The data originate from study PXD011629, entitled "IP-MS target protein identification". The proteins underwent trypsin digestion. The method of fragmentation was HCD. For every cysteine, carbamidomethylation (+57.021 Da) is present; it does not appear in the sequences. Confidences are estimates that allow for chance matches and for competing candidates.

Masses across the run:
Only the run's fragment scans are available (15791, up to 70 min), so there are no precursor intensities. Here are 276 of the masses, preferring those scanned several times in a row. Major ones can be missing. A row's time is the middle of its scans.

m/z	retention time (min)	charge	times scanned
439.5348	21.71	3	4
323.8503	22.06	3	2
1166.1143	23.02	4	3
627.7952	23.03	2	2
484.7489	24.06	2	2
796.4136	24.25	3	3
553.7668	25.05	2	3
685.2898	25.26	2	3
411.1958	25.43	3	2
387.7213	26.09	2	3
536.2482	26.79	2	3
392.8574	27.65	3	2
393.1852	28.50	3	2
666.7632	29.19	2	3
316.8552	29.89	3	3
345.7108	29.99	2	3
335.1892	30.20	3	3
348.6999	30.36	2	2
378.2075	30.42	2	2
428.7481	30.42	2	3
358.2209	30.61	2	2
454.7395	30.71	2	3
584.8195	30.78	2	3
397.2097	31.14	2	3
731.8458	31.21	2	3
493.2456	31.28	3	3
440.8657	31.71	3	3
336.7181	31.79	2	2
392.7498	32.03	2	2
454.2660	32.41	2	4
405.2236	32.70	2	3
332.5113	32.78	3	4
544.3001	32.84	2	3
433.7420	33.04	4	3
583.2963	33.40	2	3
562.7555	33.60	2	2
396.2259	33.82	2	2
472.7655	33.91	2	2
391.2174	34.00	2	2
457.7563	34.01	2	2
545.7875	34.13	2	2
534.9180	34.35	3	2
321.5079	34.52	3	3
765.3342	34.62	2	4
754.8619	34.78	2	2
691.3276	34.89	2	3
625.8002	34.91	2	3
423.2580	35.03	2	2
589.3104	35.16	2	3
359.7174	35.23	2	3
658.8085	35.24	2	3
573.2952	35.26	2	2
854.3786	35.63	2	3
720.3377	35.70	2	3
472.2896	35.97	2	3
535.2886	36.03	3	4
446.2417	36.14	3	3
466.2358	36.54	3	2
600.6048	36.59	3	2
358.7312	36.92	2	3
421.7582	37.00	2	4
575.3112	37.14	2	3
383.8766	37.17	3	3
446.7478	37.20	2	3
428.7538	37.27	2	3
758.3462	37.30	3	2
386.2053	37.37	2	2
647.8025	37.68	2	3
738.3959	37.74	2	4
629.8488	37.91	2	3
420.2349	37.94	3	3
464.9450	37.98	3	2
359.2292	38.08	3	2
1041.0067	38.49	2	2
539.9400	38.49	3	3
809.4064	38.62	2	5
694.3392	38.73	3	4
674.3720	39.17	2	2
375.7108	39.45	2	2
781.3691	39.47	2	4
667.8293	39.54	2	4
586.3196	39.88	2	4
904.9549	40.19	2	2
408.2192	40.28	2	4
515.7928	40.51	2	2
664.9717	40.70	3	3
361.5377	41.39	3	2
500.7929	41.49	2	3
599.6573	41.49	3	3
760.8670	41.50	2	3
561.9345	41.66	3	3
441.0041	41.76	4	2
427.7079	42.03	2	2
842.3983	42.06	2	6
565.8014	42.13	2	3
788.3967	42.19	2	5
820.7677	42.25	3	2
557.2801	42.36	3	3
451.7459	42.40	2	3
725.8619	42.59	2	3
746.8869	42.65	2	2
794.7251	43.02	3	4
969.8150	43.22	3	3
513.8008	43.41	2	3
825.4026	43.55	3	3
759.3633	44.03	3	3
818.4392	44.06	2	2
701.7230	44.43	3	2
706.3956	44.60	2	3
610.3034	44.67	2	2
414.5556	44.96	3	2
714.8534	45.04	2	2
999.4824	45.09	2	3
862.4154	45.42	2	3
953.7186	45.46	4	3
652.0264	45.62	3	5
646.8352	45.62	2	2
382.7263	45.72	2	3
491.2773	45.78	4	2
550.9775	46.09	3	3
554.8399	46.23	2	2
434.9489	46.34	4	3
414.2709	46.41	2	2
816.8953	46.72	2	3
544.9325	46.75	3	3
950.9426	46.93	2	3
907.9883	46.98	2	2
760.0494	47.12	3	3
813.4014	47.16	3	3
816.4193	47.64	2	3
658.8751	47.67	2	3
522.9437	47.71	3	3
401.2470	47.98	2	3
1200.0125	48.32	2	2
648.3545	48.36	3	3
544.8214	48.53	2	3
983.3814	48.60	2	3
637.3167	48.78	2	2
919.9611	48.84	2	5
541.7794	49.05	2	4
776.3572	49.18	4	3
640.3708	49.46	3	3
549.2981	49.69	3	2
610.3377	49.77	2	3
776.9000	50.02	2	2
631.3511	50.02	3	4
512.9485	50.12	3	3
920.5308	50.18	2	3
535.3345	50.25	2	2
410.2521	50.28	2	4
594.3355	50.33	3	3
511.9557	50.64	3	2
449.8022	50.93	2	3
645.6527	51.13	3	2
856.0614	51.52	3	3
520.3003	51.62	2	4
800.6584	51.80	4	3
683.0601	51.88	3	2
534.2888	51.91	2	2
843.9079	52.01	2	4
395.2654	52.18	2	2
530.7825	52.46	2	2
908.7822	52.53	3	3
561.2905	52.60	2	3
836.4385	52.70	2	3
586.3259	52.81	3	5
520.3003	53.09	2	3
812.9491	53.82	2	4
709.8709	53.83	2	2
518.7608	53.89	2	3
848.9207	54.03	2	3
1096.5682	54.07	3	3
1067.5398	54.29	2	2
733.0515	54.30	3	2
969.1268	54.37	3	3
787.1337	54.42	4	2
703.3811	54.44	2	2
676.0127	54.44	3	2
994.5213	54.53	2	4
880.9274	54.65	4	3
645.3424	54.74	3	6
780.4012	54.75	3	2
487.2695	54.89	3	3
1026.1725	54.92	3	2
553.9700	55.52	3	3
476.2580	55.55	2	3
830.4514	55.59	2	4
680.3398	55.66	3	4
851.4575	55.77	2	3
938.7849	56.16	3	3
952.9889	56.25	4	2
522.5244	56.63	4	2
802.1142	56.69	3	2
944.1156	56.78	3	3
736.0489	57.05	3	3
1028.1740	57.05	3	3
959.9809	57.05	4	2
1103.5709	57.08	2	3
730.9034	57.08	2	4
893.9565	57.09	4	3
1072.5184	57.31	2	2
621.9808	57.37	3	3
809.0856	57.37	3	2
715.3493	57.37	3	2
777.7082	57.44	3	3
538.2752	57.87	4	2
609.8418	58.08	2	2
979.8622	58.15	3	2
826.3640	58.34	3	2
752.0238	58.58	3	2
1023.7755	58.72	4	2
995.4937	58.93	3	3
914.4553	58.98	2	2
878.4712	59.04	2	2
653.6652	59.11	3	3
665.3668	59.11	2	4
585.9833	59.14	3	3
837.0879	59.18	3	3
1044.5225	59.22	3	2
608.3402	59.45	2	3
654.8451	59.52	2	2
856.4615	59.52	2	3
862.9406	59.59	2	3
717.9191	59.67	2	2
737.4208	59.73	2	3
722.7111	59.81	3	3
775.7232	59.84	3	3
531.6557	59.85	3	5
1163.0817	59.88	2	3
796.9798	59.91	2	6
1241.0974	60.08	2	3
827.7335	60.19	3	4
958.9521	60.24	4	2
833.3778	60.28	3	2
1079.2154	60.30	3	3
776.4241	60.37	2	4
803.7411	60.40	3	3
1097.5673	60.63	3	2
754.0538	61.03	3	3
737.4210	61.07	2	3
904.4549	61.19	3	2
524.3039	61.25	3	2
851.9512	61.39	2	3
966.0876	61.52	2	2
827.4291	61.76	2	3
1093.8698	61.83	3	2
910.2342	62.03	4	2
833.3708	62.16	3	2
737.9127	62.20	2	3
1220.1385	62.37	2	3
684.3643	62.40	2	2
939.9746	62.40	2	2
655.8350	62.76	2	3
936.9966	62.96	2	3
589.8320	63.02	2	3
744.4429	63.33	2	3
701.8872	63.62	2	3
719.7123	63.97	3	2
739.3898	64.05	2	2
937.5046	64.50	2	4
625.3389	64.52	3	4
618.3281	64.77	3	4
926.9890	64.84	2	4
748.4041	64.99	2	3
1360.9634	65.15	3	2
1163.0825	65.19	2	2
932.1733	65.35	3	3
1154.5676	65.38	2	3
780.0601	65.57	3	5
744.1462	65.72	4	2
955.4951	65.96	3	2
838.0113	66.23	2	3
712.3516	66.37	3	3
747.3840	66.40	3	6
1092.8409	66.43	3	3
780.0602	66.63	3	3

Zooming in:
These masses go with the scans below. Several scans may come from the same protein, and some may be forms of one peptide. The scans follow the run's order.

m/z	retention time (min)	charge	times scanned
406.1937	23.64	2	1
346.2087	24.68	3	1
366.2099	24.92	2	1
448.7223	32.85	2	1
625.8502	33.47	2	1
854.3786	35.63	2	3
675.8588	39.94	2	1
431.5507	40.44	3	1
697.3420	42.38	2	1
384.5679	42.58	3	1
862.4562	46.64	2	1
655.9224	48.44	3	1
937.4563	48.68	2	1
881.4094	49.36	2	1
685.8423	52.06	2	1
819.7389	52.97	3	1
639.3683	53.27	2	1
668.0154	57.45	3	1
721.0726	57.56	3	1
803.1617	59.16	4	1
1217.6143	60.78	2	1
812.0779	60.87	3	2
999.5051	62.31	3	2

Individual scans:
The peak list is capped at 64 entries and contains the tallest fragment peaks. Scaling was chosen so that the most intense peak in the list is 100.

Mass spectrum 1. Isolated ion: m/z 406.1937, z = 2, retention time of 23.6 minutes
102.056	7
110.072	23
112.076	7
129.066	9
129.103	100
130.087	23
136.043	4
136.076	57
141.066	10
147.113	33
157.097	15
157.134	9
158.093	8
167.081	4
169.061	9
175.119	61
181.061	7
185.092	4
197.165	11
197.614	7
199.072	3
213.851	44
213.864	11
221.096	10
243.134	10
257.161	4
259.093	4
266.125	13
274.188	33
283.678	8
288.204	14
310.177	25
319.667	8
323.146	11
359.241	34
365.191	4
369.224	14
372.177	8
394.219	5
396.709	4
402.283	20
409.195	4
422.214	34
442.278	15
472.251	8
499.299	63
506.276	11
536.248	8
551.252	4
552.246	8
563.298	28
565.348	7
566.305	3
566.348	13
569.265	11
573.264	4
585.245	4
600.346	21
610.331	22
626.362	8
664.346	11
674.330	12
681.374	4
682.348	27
Shortlist:
1. M(ox)TGM(ox)ALR, 99%
Annotation: {"y1-NH3": 158.093, "y1": 175.119, "b2-CH4SO": 185.092, "a2": 221.096, "y2": 288.204, "y3": 359.241, "y4-CH4SO": 442.278, "y5-CH4SO": 499.299, "y4": 506.276, "y5": 563.298, "y6-CH4SO": 600.346, "y6": 664.346}

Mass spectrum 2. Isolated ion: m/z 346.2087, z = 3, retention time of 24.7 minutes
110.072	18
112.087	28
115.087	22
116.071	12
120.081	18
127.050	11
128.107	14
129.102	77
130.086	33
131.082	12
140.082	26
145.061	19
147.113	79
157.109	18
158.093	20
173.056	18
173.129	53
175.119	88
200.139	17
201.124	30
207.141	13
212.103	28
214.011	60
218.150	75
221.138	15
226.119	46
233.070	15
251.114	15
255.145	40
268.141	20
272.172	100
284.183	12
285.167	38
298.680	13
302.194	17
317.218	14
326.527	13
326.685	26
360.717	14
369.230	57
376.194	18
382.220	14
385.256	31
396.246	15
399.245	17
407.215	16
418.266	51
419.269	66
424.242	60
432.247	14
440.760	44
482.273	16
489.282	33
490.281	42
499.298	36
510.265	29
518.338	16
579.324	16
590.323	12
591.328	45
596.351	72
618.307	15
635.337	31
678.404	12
Shortlist:
1. RQRPNLPR, 99%
Annotation: {"Imm-R-NH3": 112.087, "y1-H2O": 157.109, "y1-NH3": 158.093, "y1": 175.119, "b3^2": 221.138, "y2-NH3": 255.145, "b2-NH3": 268.141, "y2": 272.172, "b2": 285.167, "y5^2": 298.680, "b5^2": 326.685, "int(QRP)": 382.220, "y3": 385.256, "b3-NH3": 424.242, "y7-NH3^2": 432.247, "y7^2": 440.760, "y4-NH3": 482.273, "y4": 499.298, "y5-NH3": 579.324, "y5": 596.351, "b5-NH3": 635.337}

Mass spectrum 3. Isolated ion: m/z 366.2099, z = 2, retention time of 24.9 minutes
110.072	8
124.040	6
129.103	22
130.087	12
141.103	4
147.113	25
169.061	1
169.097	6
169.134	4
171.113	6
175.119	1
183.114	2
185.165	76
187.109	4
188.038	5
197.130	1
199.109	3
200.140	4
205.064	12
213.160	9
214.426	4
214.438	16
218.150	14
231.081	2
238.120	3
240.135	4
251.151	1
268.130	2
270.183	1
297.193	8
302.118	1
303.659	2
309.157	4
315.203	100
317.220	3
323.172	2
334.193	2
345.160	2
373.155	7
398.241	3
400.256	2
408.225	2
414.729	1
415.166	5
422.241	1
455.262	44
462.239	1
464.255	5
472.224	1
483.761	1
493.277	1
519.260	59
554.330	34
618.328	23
Shortlist:
1. LVGM(ox)PAK, 99%
Annotation: {"y1-H2O": 129.103, "y1-NH3": 130.087, "int(PA-CO)": 141.103, "y1": 147.113, "int(PA)": 169.097, "a2": 185.165, "y2-H2O": 200.140, "int(GM(ox))": 205.064, "b2": 213.160, "y2": 218.150, "b3": 270.183, "y3-H2O": 297.193, "int(GM(ox)P)": 302.118, "y3": 315.203, "int(GM(ox)PA)": 373.155, "y4-CH4SO": 398.241, "y5-CH4SO": 455.262, "y4": 462.239, "y5": 519.260, "y6-CH4SO": 554.330, "y6": 618.328}

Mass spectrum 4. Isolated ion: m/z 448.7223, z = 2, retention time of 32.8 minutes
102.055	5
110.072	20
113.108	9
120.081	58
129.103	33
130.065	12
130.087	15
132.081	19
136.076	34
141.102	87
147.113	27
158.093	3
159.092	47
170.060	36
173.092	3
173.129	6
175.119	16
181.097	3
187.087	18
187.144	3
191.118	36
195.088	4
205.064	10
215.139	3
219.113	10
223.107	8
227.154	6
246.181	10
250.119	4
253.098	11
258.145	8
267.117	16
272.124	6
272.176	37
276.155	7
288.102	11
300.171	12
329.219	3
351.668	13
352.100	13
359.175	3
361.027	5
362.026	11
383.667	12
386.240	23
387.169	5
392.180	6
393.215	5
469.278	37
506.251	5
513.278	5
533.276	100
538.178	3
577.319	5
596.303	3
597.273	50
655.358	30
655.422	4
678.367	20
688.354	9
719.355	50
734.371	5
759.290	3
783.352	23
Shortlist:
1. IWM(ox)GM(ox)VK, 99%
Annotation: {"y1-H2O": 129.103, "y1-NH3": 130.087, "y1": 147.113, "Imm-W": 159.092, "y2": 246.181, "a2": 272.176, "b2": 300.171, "y3-CH4SO": 329.219, "int(M(ox)GM(ox))": 352.100, "y6-NH3^2": 383.667, "y4-CH4SO": 386.240, "y6^2": 392.180, "y3": 393.215, "y5-CH4SO": 533.276, "int(WM(ox)GM(ox))": 538.178, "y5": 597.273, "y6-CH4SO": 719.355, "y6": 783.352}

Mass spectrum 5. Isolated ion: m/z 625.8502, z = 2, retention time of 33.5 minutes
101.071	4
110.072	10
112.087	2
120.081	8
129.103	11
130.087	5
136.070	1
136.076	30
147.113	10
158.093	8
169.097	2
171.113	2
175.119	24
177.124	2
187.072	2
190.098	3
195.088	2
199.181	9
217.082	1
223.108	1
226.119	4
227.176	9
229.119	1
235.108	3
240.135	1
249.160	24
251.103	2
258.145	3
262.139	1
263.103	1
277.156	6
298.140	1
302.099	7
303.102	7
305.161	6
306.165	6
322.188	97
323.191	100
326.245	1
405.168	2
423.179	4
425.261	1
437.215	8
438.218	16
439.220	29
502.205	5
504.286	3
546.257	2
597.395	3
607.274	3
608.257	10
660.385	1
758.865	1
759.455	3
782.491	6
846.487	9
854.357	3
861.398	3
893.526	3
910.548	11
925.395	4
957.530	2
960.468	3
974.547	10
Shortlist:
1. YLQSVRPLM(ox)K, 99%
Annotation: {"Imm-Q": 101.071, "Imm-R-NH3": 112.087, "y1-H2O": 129.103, "y1-NH3": 130.087, "Imm-Y": 136.076, "y1": 147.113, "a2": 249.160, "b2": 277.156, "y5-NH3^2": 322.188, "y4": 504.286, "y5": 660.385, "y6": 759.455, "y7-CH4SO": 782.491, "y7": 846.487, "y8-CH4SO": 910.548, "y8": 974.547}

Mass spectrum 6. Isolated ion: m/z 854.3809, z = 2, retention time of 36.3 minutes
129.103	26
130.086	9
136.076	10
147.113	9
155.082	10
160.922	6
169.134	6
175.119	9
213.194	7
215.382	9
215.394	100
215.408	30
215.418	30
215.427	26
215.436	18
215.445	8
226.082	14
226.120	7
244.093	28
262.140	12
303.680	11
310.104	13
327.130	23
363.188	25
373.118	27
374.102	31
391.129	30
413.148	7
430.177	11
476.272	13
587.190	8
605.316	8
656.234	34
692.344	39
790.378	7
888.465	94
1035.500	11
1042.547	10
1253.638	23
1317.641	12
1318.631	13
Shortlist:
1. QDM(ox)PNAM(ox)PVSELTDK, 99%
Annotation: {"y1-H2O": 129.103, "y1-NH3": 130.086, "y1": 147.113, "b2-H2O": 226.082, "b2": 244.093, "y2": 262.140, "b3-CH4SO": 327.130, "y3": 363.188, "b3-H2O": 373.118, "b3-NH3": 374.102, "b3": 391.129, "int(M(ox)PNA)": 430.177, "y4": 476.272, "y5": 605.316, "b6-NH3": 656.234, "y6": 692.344, "y8": 888.465, "y9": 1035.500, "y10-CH4SO": 1042.547, "y12-CH4SO": 1253.638, "y12": 1317.641}

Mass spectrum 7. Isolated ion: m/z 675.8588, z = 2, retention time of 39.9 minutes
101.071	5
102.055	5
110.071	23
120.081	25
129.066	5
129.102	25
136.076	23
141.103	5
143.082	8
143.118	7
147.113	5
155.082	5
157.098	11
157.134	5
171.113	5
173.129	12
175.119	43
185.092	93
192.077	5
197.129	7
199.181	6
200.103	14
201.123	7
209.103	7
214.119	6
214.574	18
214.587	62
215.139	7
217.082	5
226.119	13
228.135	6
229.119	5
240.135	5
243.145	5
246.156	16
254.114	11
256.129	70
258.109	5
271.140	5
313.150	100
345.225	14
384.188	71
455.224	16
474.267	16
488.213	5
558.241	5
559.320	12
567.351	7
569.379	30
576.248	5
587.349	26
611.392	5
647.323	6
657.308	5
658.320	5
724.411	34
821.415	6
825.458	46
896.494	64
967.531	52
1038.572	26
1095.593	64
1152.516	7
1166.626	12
Shortlist:
1. (ac)-AAAGAAATHLEVAR, 99%
Annotation: {"int(AG-CO)": 101.071, "Imm-E": 102.055, "Imm-H": 110.071, "int(AG)": 129.066, "int(AA)": 143.082, "int(VA-CO)": 143.118, "a2": 157.098, "int(VA)": 171.113, "y1": 175.119, "b2": 185.092, "int(AAG)": 200.103, "int(EV-CO)": 201.123, "int(AAA)": 214.119, "a3": 228.135, "int(EV)": 229.119, "y2": 246.156, "b3": 256.129, "int(AAGA)": 271.140, "b4": 313.150, "y3": 345.225, "b5": 384.188, "b6": 455.224, "y4": 474.267, "y5": 587.349, "y6": 724.411, "y7": 825.458, "y8": 896.494, "y9": 967.531, "y10": 1038.572, "y11": 1095.593, "y12": 1166.626}

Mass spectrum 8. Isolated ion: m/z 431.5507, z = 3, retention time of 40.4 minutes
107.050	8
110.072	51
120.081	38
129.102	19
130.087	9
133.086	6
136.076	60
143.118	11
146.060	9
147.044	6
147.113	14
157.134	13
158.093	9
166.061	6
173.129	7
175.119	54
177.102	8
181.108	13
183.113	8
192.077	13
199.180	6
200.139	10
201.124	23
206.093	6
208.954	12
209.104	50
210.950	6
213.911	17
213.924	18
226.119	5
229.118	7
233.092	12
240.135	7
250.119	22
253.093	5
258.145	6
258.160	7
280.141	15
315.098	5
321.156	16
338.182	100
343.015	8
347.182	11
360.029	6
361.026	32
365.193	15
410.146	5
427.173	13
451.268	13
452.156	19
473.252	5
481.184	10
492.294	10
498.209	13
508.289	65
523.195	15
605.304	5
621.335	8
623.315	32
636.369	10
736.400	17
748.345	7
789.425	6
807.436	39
Shortlist:
1. NYAHALDGLYR, 99%
Annotation: {"Imm-H": 110.072, "Imm-Y": 136.076, "y1-NH3": 158.093, "y1": 175.119, "int(AH-CO)": 181.108, "int(LD-CO)": 201.124, "int(AH)": 209.104, "int(LD)": 229.118, "a2": 250.119, "int(AHA)": 280.141, "a3": 321.156, "y2": 338.182, "y3": 451.268, "y4": 508.289, "y5-H2O": 605.304, "y5": 623.315, "y6": 736.400, "y7-H2O": 789.425, "y7": 807.436}

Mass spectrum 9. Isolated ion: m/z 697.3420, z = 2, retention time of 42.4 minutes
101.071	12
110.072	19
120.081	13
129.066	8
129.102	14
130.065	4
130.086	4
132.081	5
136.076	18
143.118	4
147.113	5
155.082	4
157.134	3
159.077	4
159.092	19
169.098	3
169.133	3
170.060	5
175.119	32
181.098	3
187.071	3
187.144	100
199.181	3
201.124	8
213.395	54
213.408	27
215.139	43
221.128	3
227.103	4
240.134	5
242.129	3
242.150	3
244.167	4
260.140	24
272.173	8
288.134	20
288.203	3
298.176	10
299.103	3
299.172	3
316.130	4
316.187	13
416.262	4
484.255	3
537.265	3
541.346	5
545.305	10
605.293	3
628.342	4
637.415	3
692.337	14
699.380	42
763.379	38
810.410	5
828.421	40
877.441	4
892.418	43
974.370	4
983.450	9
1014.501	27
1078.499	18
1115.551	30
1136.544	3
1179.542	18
Shortlist:
1. TLTWEAM(ox)EQIR, 99%
Annotation: {"Imm-Q": 101.071, "Imm-W": 159.092, "y1": 175.119, "a2": 187.144, "b2": 215.139, "int(QI)": 242.150, "int(TW-CO)": 260.140, "int(TW)": 288.134, "y2": 288.203, "b3-H2O": 298.176, "int(WE)": 316.130, "b3": 316.187, "y3": 416.262, "b4-H2O": 484.255, "y4": 545.305, "y5-CH4SO": 628.342, "y5": 692.337, "y6-CH4SO": 699.380, "y6": 763.379, "y7-CH4SO": 828.421, "y7": 892.418, "y8-CH4SO": 1014.501, "y8": 1078.499, "y9-CH4SO": 1115.551, "y9": 1179.542}

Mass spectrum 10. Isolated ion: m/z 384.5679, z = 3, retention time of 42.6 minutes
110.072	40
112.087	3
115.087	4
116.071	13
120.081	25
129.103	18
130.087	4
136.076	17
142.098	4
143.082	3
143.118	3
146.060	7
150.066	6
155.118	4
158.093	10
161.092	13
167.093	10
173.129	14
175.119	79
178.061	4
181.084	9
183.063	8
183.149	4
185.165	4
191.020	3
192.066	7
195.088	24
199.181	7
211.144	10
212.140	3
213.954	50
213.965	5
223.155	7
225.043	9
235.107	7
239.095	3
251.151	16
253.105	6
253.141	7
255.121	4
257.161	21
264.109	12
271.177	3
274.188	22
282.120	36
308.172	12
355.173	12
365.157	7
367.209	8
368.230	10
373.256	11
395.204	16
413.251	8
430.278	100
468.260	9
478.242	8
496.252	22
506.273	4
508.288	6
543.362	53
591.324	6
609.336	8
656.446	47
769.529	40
Shortlist:
1. TSGHLLLGVVR, 99%
Annotation: {"Imm-H": 110.072, "Imm-R-NH3": 112.087, "y1-NH3": 158.093, "a2": 161.092, "int(GH-CO)": 167.093, "y1": 175.119, "int(GH)": 195.088, "int(HL-CO)": 223.155, "int(HL)": 251.151, "y2-NH3": 257.161, "int(SGH-H2O)": 264.109, "y2": 274.188, "int(SGH)": 282.120, "int(GHL)": 308.172, "b4-H2O": 365.157, "y3": 373.256, "int(SGHL)": 395.204, "y4-NH3": 413.251, "y4": 430.278, "a5": 468.260, "b5-H2O": 478.242, "b5": 496.252, "y5": 543.362, "b6-H2O": 591.324, "b6": 609.336, "y6": 656.446, "y7": 769.529}

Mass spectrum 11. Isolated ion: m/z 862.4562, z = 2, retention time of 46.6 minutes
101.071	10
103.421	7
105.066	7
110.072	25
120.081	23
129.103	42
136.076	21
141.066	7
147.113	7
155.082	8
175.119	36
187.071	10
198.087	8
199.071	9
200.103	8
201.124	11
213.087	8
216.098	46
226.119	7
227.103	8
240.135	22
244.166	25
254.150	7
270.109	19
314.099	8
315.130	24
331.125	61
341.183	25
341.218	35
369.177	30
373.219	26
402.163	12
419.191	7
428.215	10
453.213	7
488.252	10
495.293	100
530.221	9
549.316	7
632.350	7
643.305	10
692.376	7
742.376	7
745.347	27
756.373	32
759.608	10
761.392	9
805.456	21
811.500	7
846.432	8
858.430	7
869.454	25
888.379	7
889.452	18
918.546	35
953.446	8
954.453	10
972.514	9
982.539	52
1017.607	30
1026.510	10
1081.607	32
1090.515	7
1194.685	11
Shortlist:
1. SQDAQLVLLNM(ox)PGPPK, 99%
Annotation: {"Imm-Q": 101.071, "y1-H2O": 129.103, "y1": 147.113, "int(PG)": 155.082, "int(DA)": 187.071, "b2-H2O": 198.087, "b2-NH3": 199.071, "int(AQ)": 200.103, "b2": 216.098, "y2": 244.166, "b3-NH3": 314.099, "int(QDA)": 315.130, "b3": 331.125, "y3": 341.218, "b4": 402.163, "int(DAQL)": 428.215, "int(LLNM(ox))": 488.252, "y5": 495.293, "b5": 530.221, "b6": 643.305, "y7-CH4SO": 692.376, "b7": 742.376, "y7": 756.373, "y8-CH4SO": 805.456, "y8": 869.454, "y9-CH4SO": 918.546, "y9": 982.539, "y10-CH4SO": 1017.607, "y10": 1081.607, "y11": 1194.685}

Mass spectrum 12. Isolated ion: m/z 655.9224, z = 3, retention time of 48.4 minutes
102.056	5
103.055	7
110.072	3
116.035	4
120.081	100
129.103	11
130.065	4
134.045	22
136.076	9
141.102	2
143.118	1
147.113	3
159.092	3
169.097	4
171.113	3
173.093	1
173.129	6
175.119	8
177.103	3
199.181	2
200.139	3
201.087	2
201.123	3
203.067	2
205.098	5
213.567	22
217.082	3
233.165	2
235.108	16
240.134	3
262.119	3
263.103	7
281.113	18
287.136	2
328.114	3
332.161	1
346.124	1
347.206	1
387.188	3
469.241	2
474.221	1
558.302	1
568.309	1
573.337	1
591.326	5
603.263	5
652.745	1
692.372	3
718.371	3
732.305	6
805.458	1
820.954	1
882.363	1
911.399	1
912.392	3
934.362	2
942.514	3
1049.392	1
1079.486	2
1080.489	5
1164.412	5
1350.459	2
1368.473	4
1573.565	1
Shortlist:
1. KEESEESDDDM(ox)GFGLFD, 99%
Annotation: {"Imm-E": 102.056, "y1-H2O": 116.035, "Imm-F": 120.081, "y1": 134.045, "int(GL-CO)": 143.118, "int(GL)": 171.113, "int(GF-CO)": 177.103, "int(SD)": 203.067, "int(GF)": 205.098, "int(ES)": 217.082, "b2-H2O": 240.134, "int(GFG)": 262.119, "y2-H2O": 263.103, "y2": 281.113, "int(EES-H2O)": 328.114, "int(EES)": 346.124, "b3": 387.188, "b4": 474.221, "b5": 603.263, "b6": 732.305, "b8": 934.362, "b9": 1049.392, "b10": 1164.412, "b12-H2O": 1350.459, "b12": 1368.473}

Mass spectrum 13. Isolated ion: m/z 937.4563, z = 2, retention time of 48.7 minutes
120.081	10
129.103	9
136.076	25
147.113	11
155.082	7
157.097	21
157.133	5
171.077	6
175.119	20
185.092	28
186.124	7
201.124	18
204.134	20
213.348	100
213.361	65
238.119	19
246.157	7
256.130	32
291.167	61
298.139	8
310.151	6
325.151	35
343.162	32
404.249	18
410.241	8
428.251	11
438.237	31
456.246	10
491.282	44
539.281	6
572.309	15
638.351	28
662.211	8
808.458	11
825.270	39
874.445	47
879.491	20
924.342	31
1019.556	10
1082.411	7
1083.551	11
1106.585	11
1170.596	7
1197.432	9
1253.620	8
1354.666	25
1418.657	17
Shortlist:
1. SPASLTM(ox)SGM(ox)AGLFSISGK, 99%
Annotation: {"Imm-F": 120.081, "y1-H2O": 129.103, "y1": 147.113, "a2": 157.097, "b2": 185.092, "y2-H2O": 186.124, "int(SL)": 201.124, "y2": 204.134, "b3-H2O": 238.119, "b3": 256.130, "y3": 291.167, "b4-H2O": 325.151, "b4": 343.162, "y4": 404.249, "a5": 428.251, "b5-H2O": 438.237, "b5": 456.246, "y5": 491.282, "b6-H2O": 539.281, "y6": 638.351, "y8": 808.458, "y9": 879.491, "y11-CH4SO": 1019.556, "y11": 1083.551, "y12-CH4SO": 1106.585, "y13-CH4SO": 1253.620, "y14-CH4SO": 1354.666, "y14": 1418.657}

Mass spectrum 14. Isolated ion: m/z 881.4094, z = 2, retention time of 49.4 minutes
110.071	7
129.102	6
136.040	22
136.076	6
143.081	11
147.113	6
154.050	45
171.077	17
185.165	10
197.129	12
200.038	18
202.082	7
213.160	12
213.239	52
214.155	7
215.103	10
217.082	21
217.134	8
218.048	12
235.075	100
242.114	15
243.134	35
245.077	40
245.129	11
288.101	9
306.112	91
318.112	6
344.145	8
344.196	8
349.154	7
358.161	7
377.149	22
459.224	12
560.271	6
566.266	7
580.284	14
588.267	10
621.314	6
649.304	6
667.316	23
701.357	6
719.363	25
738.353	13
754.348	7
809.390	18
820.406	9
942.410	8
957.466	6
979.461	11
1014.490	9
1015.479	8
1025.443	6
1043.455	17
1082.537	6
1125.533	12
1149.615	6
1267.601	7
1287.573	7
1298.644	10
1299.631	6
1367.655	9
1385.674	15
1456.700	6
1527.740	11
Shortlist:
1. SM(ox)AASGNLGHTPFVDEL, 99%
Annotation: {"Imm-H": 110.071, "int(AA)": 143.081, "b2-CH4SO": 171.077, "int(VD)": 215.103, "int(DE-CO)": 217.082, "int(PF-CO)": 217.134, "b2": 235.075, "b3-CH4SO": 242.114, "y2-H2O": 243.134, "int(DE)": 245.077, "int(PF)": 245.129, "b3-H2O": 288.101, "b3": 306.112, "int(VDE)": 344.145, "int(PFV)": 344.196, "a4": 349.154, "y3-H2O": 358.161, "b4": 377.149, "int(PFVD)": 459.224, "int(PFVDE)": 588.267, "y11^2": 621.314, "y6-H2O": 701.357, "y6": 719.363, "y7": 820.406, "b10": 942.410, "y8": 957.466, "b11-CH4SO": 979.461, "y9": 1014.490, "b11-H2O": 1025.443, "b11": 1043.455, "b13": 1287.573, "y12": 1298.644, "y13-H2O": 1367.655, "y13": 1385.674, "y14": 1456.700, "y15": 1527.740}

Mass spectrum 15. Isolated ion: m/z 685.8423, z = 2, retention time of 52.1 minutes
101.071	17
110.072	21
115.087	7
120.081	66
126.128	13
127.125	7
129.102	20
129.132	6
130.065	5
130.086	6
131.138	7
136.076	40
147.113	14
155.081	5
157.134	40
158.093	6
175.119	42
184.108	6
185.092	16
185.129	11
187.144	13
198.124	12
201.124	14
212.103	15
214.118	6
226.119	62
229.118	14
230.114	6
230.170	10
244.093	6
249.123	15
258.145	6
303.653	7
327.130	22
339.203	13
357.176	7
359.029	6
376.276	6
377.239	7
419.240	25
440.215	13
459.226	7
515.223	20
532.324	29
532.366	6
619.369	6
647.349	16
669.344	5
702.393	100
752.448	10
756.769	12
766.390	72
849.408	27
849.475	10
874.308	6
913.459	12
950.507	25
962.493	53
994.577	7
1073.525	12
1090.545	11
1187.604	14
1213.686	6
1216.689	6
Shortlist:
1. LDQTFPFSLM(ox)R, 99%
Annotation: {"Imm-Q": 101.071, "Imm-F": 120.081, "y1-NH3": 158.093, "y1": 175.119, "a2": 201.124, "b2": 229.118, "b3": 357.176, "b4-H2O": 440.215, "y5": 669.344, "y6-CH4SO": 702.393, "y6": 766.390, "b7": 849.408, "y7": 913.459, "y8-CH4SO": 950.507}
Probably mixed in: ALPQLSDDIPFR (2+, m/z 686.37): b2 185.129, y3 419.240, y4 532.324, y5 647.349, y8 962.493, y9 1090.545, y10 1187.604

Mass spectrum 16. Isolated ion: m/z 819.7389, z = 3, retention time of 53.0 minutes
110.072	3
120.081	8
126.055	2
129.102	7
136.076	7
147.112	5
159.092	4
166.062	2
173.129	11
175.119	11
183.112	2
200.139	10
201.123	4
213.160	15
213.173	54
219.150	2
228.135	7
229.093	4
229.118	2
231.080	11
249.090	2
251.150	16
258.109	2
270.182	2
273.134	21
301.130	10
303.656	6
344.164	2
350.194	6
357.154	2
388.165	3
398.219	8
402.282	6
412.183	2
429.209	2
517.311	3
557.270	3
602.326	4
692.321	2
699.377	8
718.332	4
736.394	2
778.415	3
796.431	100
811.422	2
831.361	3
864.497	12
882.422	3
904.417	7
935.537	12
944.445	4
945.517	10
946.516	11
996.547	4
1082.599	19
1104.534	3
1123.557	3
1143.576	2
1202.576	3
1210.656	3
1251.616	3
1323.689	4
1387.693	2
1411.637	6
Shortlist:
1. NWSTDLNIQEIM(ox)TVPPPSVSGR, 90%
Annotation: {"Imm-W": 159.092, "y1": 175.119, "a2": 273.134, "b2": 301.130, "y7^2": 350.194, "b3": 388.165, "y6": 602.326, "y7": 699.377, "y8-H2O": 778.415, "y8": 796.431, "b7": 831.361, "b8": 944.445, "y10": 996.547, "y11": 1143.576}

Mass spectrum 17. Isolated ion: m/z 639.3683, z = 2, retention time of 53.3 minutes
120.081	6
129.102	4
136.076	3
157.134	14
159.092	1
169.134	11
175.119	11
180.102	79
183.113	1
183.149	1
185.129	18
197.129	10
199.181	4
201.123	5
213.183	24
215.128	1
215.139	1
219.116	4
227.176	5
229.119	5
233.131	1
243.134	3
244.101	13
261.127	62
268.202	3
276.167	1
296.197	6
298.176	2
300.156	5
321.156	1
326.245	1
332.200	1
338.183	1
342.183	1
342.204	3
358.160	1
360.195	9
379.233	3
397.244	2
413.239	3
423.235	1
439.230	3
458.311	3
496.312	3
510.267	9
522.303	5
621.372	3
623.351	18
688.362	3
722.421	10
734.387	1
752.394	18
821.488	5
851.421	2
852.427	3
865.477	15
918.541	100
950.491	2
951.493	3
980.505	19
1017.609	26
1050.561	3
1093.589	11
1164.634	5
Shortlist:
1. LM(ox)VPVTVVFTR, 99%
Annotation: {"Imm-F": 120.081, "y1": 175.119, "int(VT-H2O)": 183.113, "b2-CH4SO": 197.129, "int(VT)": 201.123, "a2": 233.131, "b2": 261.127, "y2": 276.167, "b3-CH4SO": 296.197, "int(PVT)": 298.176, "a3": 332.200, "b3-H2O": 342.183, "b3": 360.195, "int(VPVT)": 397.244, "y3": 423.235, "int(PVTVV)": 496.312, "y4": 522.303, "y5": 621.372, "y6": 722.421, "y7": 821.488, "y8": 918.541, "y9": 1017.609}

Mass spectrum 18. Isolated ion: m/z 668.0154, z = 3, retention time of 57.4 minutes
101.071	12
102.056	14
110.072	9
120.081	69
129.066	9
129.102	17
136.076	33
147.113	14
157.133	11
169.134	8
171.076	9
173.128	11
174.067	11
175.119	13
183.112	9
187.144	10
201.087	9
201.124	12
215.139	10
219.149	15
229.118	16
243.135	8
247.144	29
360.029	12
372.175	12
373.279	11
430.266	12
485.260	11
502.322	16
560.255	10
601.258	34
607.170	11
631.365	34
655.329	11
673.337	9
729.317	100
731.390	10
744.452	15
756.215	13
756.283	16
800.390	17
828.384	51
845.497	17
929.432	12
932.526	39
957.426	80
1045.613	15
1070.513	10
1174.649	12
Shortlist:
1. ERGEEQVELSTIEELIK, 99%
Annotation: {"Imm-Q": 101.071, "a1": 102.056, "y1-H2O": 129.102, "y1": 147.113, "int(LS-CO)": 173.128, "int(LS-H2O)": 183.112, "y3^2": 187.144, "int(LS)": 201.124, "int(TI)": 215.139, "int(VE)": 229.118, "int(EL)": 243.135, "int(IEE)": 372.175, "y3": 373.279, "int(IEEL)": 485.260, "y4": 502.322, "b5": 601.258, "y5": 631.365, "b6": 729.317, "y6": 744.452, "a7": 800.390, "b7": 828.384, "y7": 845.497, "a8": 929.432, "y8": 932.526, "b8": 957.426, "y9": 1045.613, "b9": 1070.513, "y10": 1174.649}

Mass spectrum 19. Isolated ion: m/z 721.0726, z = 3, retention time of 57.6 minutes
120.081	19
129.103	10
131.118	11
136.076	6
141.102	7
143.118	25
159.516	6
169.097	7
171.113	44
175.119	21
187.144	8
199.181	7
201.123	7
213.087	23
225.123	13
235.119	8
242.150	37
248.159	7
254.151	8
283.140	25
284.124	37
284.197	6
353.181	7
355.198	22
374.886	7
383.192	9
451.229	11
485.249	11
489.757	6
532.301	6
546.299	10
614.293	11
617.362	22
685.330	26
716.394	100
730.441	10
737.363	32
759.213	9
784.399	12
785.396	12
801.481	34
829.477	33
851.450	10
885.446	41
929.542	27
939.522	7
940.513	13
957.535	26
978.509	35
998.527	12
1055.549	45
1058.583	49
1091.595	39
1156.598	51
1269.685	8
Shortlist:
1. LQPHLLEM(ox)LIQLPANSVTK, 90%
Annotation: {"y1-H2O": 129.103, "b2-NH3": 225.123, "b2": 242.150, "y2": 248.159, "int(PAN)": 283.140, "b8^2": 489.757, "b9^2": 546.299, "y7": 716.394, "int(PHLLEM(ox))": 737.363, "y8": 829.477, "y9-H2O": 939.522, "y9-NH3": 940.513, "y9": 957.535, "b8": 978.509, "b9": 1091.595}
Probably mixed in: VALTGLTVAEYFR (2+, m/z 720.40): b2 171.113, y1 175.119, b3 284.197, y3 485.249, y4 614.293, y5 685.330, y6 784.399, y7 885.446, y8 998.527, y9 1055.549, y10 1156.598, y11 1269.685

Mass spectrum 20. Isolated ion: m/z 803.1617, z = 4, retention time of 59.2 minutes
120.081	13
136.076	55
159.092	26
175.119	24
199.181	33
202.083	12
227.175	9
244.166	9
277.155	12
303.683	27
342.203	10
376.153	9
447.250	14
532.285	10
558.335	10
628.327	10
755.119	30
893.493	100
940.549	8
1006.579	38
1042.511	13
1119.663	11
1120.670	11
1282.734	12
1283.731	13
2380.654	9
Shortlist:
1. GRGPLM(ox)VNSNYYAM(ox)DLLYILPTHIQAAR, 90%
Annotation: {"Imm-Y": 136.076, "y1": 175.119, "int(LL-CO)": 199.181, "int(NS)": 202.083, "int(LL)": 227.175, "int(LY)": 277.155, "int(DLL)": 342.203, "int(M(ox)DL)": 376.153, "y8^2": 447.250, "y5": 558.335, "b6": 628.327, "y8": 893.493, "y9": 1006.579, "b10": 1042.511, "y10": 1119.663, "y10+i": 1120.670, "y11": 1282.734, "y11+i": 1283.731}

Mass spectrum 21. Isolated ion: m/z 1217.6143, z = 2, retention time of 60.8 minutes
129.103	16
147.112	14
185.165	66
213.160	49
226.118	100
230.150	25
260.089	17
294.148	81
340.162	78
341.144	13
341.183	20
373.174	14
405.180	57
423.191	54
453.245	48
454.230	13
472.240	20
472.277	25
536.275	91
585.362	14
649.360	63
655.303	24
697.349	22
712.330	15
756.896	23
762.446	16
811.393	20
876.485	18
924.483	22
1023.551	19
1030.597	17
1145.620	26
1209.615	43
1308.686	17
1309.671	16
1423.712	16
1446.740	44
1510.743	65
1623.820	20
Shortlist:
1. VLSGDPQNLSDVDAFNLLLEM(ox)K, 99%
Annotation: {"y1-H2O": 129.103, "y1": 147.112, "a2": 185.165, "b2": 213.160, "int(PQ)": 226.118, "y2-CH4SO": 230.150, "int(SGD)": 260.089, "y2": 294.148, "int(PQN)": 340.162, "int(DPQ)": 341.144, "int(LSGD)": 373.174, "y3-H2O": 405.180, "y3": 423.191, "int(PQNL)": 453.245, "b5-H2O": 454.230, "b5": 472.240, "y4-CH4SO": 472.277, "y4": 536.275, "y5-CH4SO": 585.362, "y5": 649.360, "int(PQNLSD)": 655.303, "b7": 697.349, "y6": 762.446, "b8": 811.393, "y7": 876.485, "b9": 924.483, "y8": 1023.551, "y9-CH4SO": 1030.597, "y10-CH4SO": 1145.620, "y10": 1209.615, "y11": 1308.686, "y12": 1423.712, "y13-CH4SO": 1446.740, "y13": 1510.743, "y14": 1623.820}

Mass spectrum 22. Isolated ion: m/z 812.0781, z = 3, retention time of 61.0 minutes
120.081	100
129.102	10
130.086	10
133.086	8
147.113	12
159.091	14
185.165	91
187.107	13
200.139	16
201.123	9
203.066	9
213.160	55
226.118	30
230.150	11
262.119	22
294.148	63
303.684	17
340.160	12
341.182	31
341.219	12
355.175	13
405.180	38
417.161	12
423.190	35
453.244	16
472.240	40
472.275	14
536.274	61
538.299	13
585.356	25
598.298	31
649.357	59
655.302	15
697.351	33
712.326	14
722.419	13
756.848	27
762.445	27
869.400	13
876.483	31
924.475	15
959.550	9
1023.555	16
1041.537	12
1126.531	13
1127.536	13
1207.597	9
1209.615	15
Same neutral mass as scan 21, at another charge and at about the same time. Shared peaks include that scan's y2, y3, y4, y5, y6, y7, y8 and y10.
Shortlist:
1. VLSGDPQNLSDVDAFNLLLEM(ox)K, 99%
Annotation: {"Imm-F": 120.081, "y1-H2O": 129.102, "y1-NH3": 130.086, "y1": 147.113, "a2": 185.165, "int(LS)": 201.123, "int(SD)": 203.066, "b2": 213.160, "int(PQ)": 226.118, "y2-CH4SO": 230.150, "int(FN)": 262.119, "y2": 294.148, "int(PQN)": 340.160, "int(NLL)": 341.219, "y3-H2O": 405.180, "int(SDVD)": 417.161, "y3": 423.190, "int(PQNL)": 453.244, "b5": 472.240, "y4-CH4SO": 472.275, "y4": 536.274, "y5-CH4SO": 585.356, "y5": 649.357, "int(PQNLSD)": 655.302, "b7": 697.351, "y6": 762.445, "y7": 876.483, "b9": 924.475, "y8-CH4SO": 959.550, "y8": 1023.555, "b11": 1126.531, "b11+i": 1127.536, "b12-H2O": 1207.597, "y10": 1209.615}

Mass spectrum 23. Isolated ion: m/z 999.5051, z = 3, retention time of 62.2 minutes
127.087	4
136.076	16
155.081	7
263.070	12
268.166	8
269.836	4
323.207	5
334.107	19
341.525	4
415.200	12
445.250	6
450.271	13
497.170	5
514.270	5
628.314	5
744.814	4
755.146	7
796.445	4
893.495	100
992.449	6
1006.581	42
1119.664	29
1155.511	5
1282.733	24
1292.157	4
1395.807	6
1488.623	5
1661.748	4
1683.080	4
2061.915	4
Against scan 20, this peptide measures about 213.12 Da lighter. The peaks in common include scan 20's y8, y9, y10 and y11. Shifted by that mass: scan 20's b6 to 415.200 (b4 here).
Shortlist:
1. GPLM(ox)VNSNYYAM(ox)DLLYILPTHIQAAR, 99%
Annotation: {"a2": 127.087, "Imm-Y": 136.076, "b2": 155.081, "int(M(ox)D)": 263.070, "b3": 268.166, "int(AM(ox)D)": 334.107, "b4": 415.200, "y4": 445.250, "b5-CH4SO": 450.271, "int(YAM(ox)D)": 497.170, "b5": 514.270, "b6": 628.314, "y7": 796.445, "y8": 893.495, "b9": 992.449, "y9": 1006.581, "y10": 1119.664, "b10": 1155.511, "y11": 1282.733, "y12": 1395.807, "b13": 1488.623}

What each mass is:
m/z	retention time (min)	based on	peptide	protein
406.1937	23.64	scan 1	M(ox)TGM(ox)ALR	SLC25A10
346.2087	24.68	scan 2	RQRPNLPR	TRABD
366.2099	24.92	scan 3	LVGM(ox)PAK	HSPA9
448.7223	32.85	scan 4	IWM(ox)GM(ox)VK	CPT1A
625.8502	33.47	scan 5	YLQSVRPLM(ox)K	CPT1A
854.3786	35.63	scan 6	QDM(ox)PNAM(ox)PVSELTDK	ARF5
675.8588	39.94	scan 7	(ac)-AAAGAAATHLEVAR	PIGS
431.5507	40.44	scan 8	NYAHALDGLYR	SLC25A10
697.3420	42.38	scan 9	TLTWEAM(ox)EQIR	NGRN
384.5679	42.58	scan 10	TSGHLLLGVVR	RAD21 (or a close relative)
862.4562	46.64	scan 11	SQDAQLVLLNM(ox)PGPPK	SLC12A7
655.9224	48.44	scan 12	KEESEESDDDM(ox)GFGLFD	RPLP2 (or a close relative)
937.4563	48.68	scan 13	SPASLTM(ox)SGM(ox)AGLFSISGK	TMX4
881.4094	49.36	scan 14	SM(ox)AASGNLGHTPFVDEL	UQCRC2
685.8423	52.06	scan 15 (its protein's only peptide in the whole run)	LDQTFPFSLM(ox)R	RHBDD2 (rests on one peptide)
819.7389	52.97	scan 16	NWSTDLNIQEIM(ox)TVPPPSVSGR	TRABD
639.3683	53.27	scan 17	LM(ox)VPVTVVFTR	PIGS
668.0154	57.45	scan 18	ERGEEQVELSTIEELIK	C2CD2L
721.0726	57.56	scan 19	LQPHLLEM(ox)LIQLPANSVTK	PIGT
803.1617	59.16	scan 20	GRGPLM(ox)VNSNYYAM(ox)DLLYILPTHIQAAR	CPT1A
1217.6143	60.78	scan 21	VLSGDPQNLSDVDAFNLLLEM(ox)K	TRABD
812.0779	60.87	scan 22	VLSGDPQNLSDVDAFNLLLEM(ox)K	TRABD
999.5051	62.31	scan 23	GPLM(ox)VNSNYYAM(ox)DLLYILPTHIQAAR	CPT1A

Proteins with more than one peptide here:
- Scans 1 and 8: 2 peptides of Mitochondrial dicarboxylate carrier (SLC25A10, Q9UBX3, Homo sapiens). These scans cover residues 44-50 and 140-150 of its 287 residues.
- Scans 2, 16, 21 and 22: 3 peptides of TraB domain-containing protein (TRABD, Q9H4I3, Homo sapiens). These scans cover residues 29-50, 55-62 and 307-328 of its 376 residues.
- Scans 4, 5, 20 and 23: 4 peptides of Carnitine O-palmitoyltransferase 1, liver isoform (CPT1A, P50416, Homo sapiens). These scans cover residues 149-155, 186-195 and 244-271 of its 773 residues.
- Scans 7 and 17: 2 peptides of GPI-anchor transamidase component PIGS (PIGS, Q96S52, Homo sapiens). These scans cover residues 2-15 and 61-71 of its 555 residues.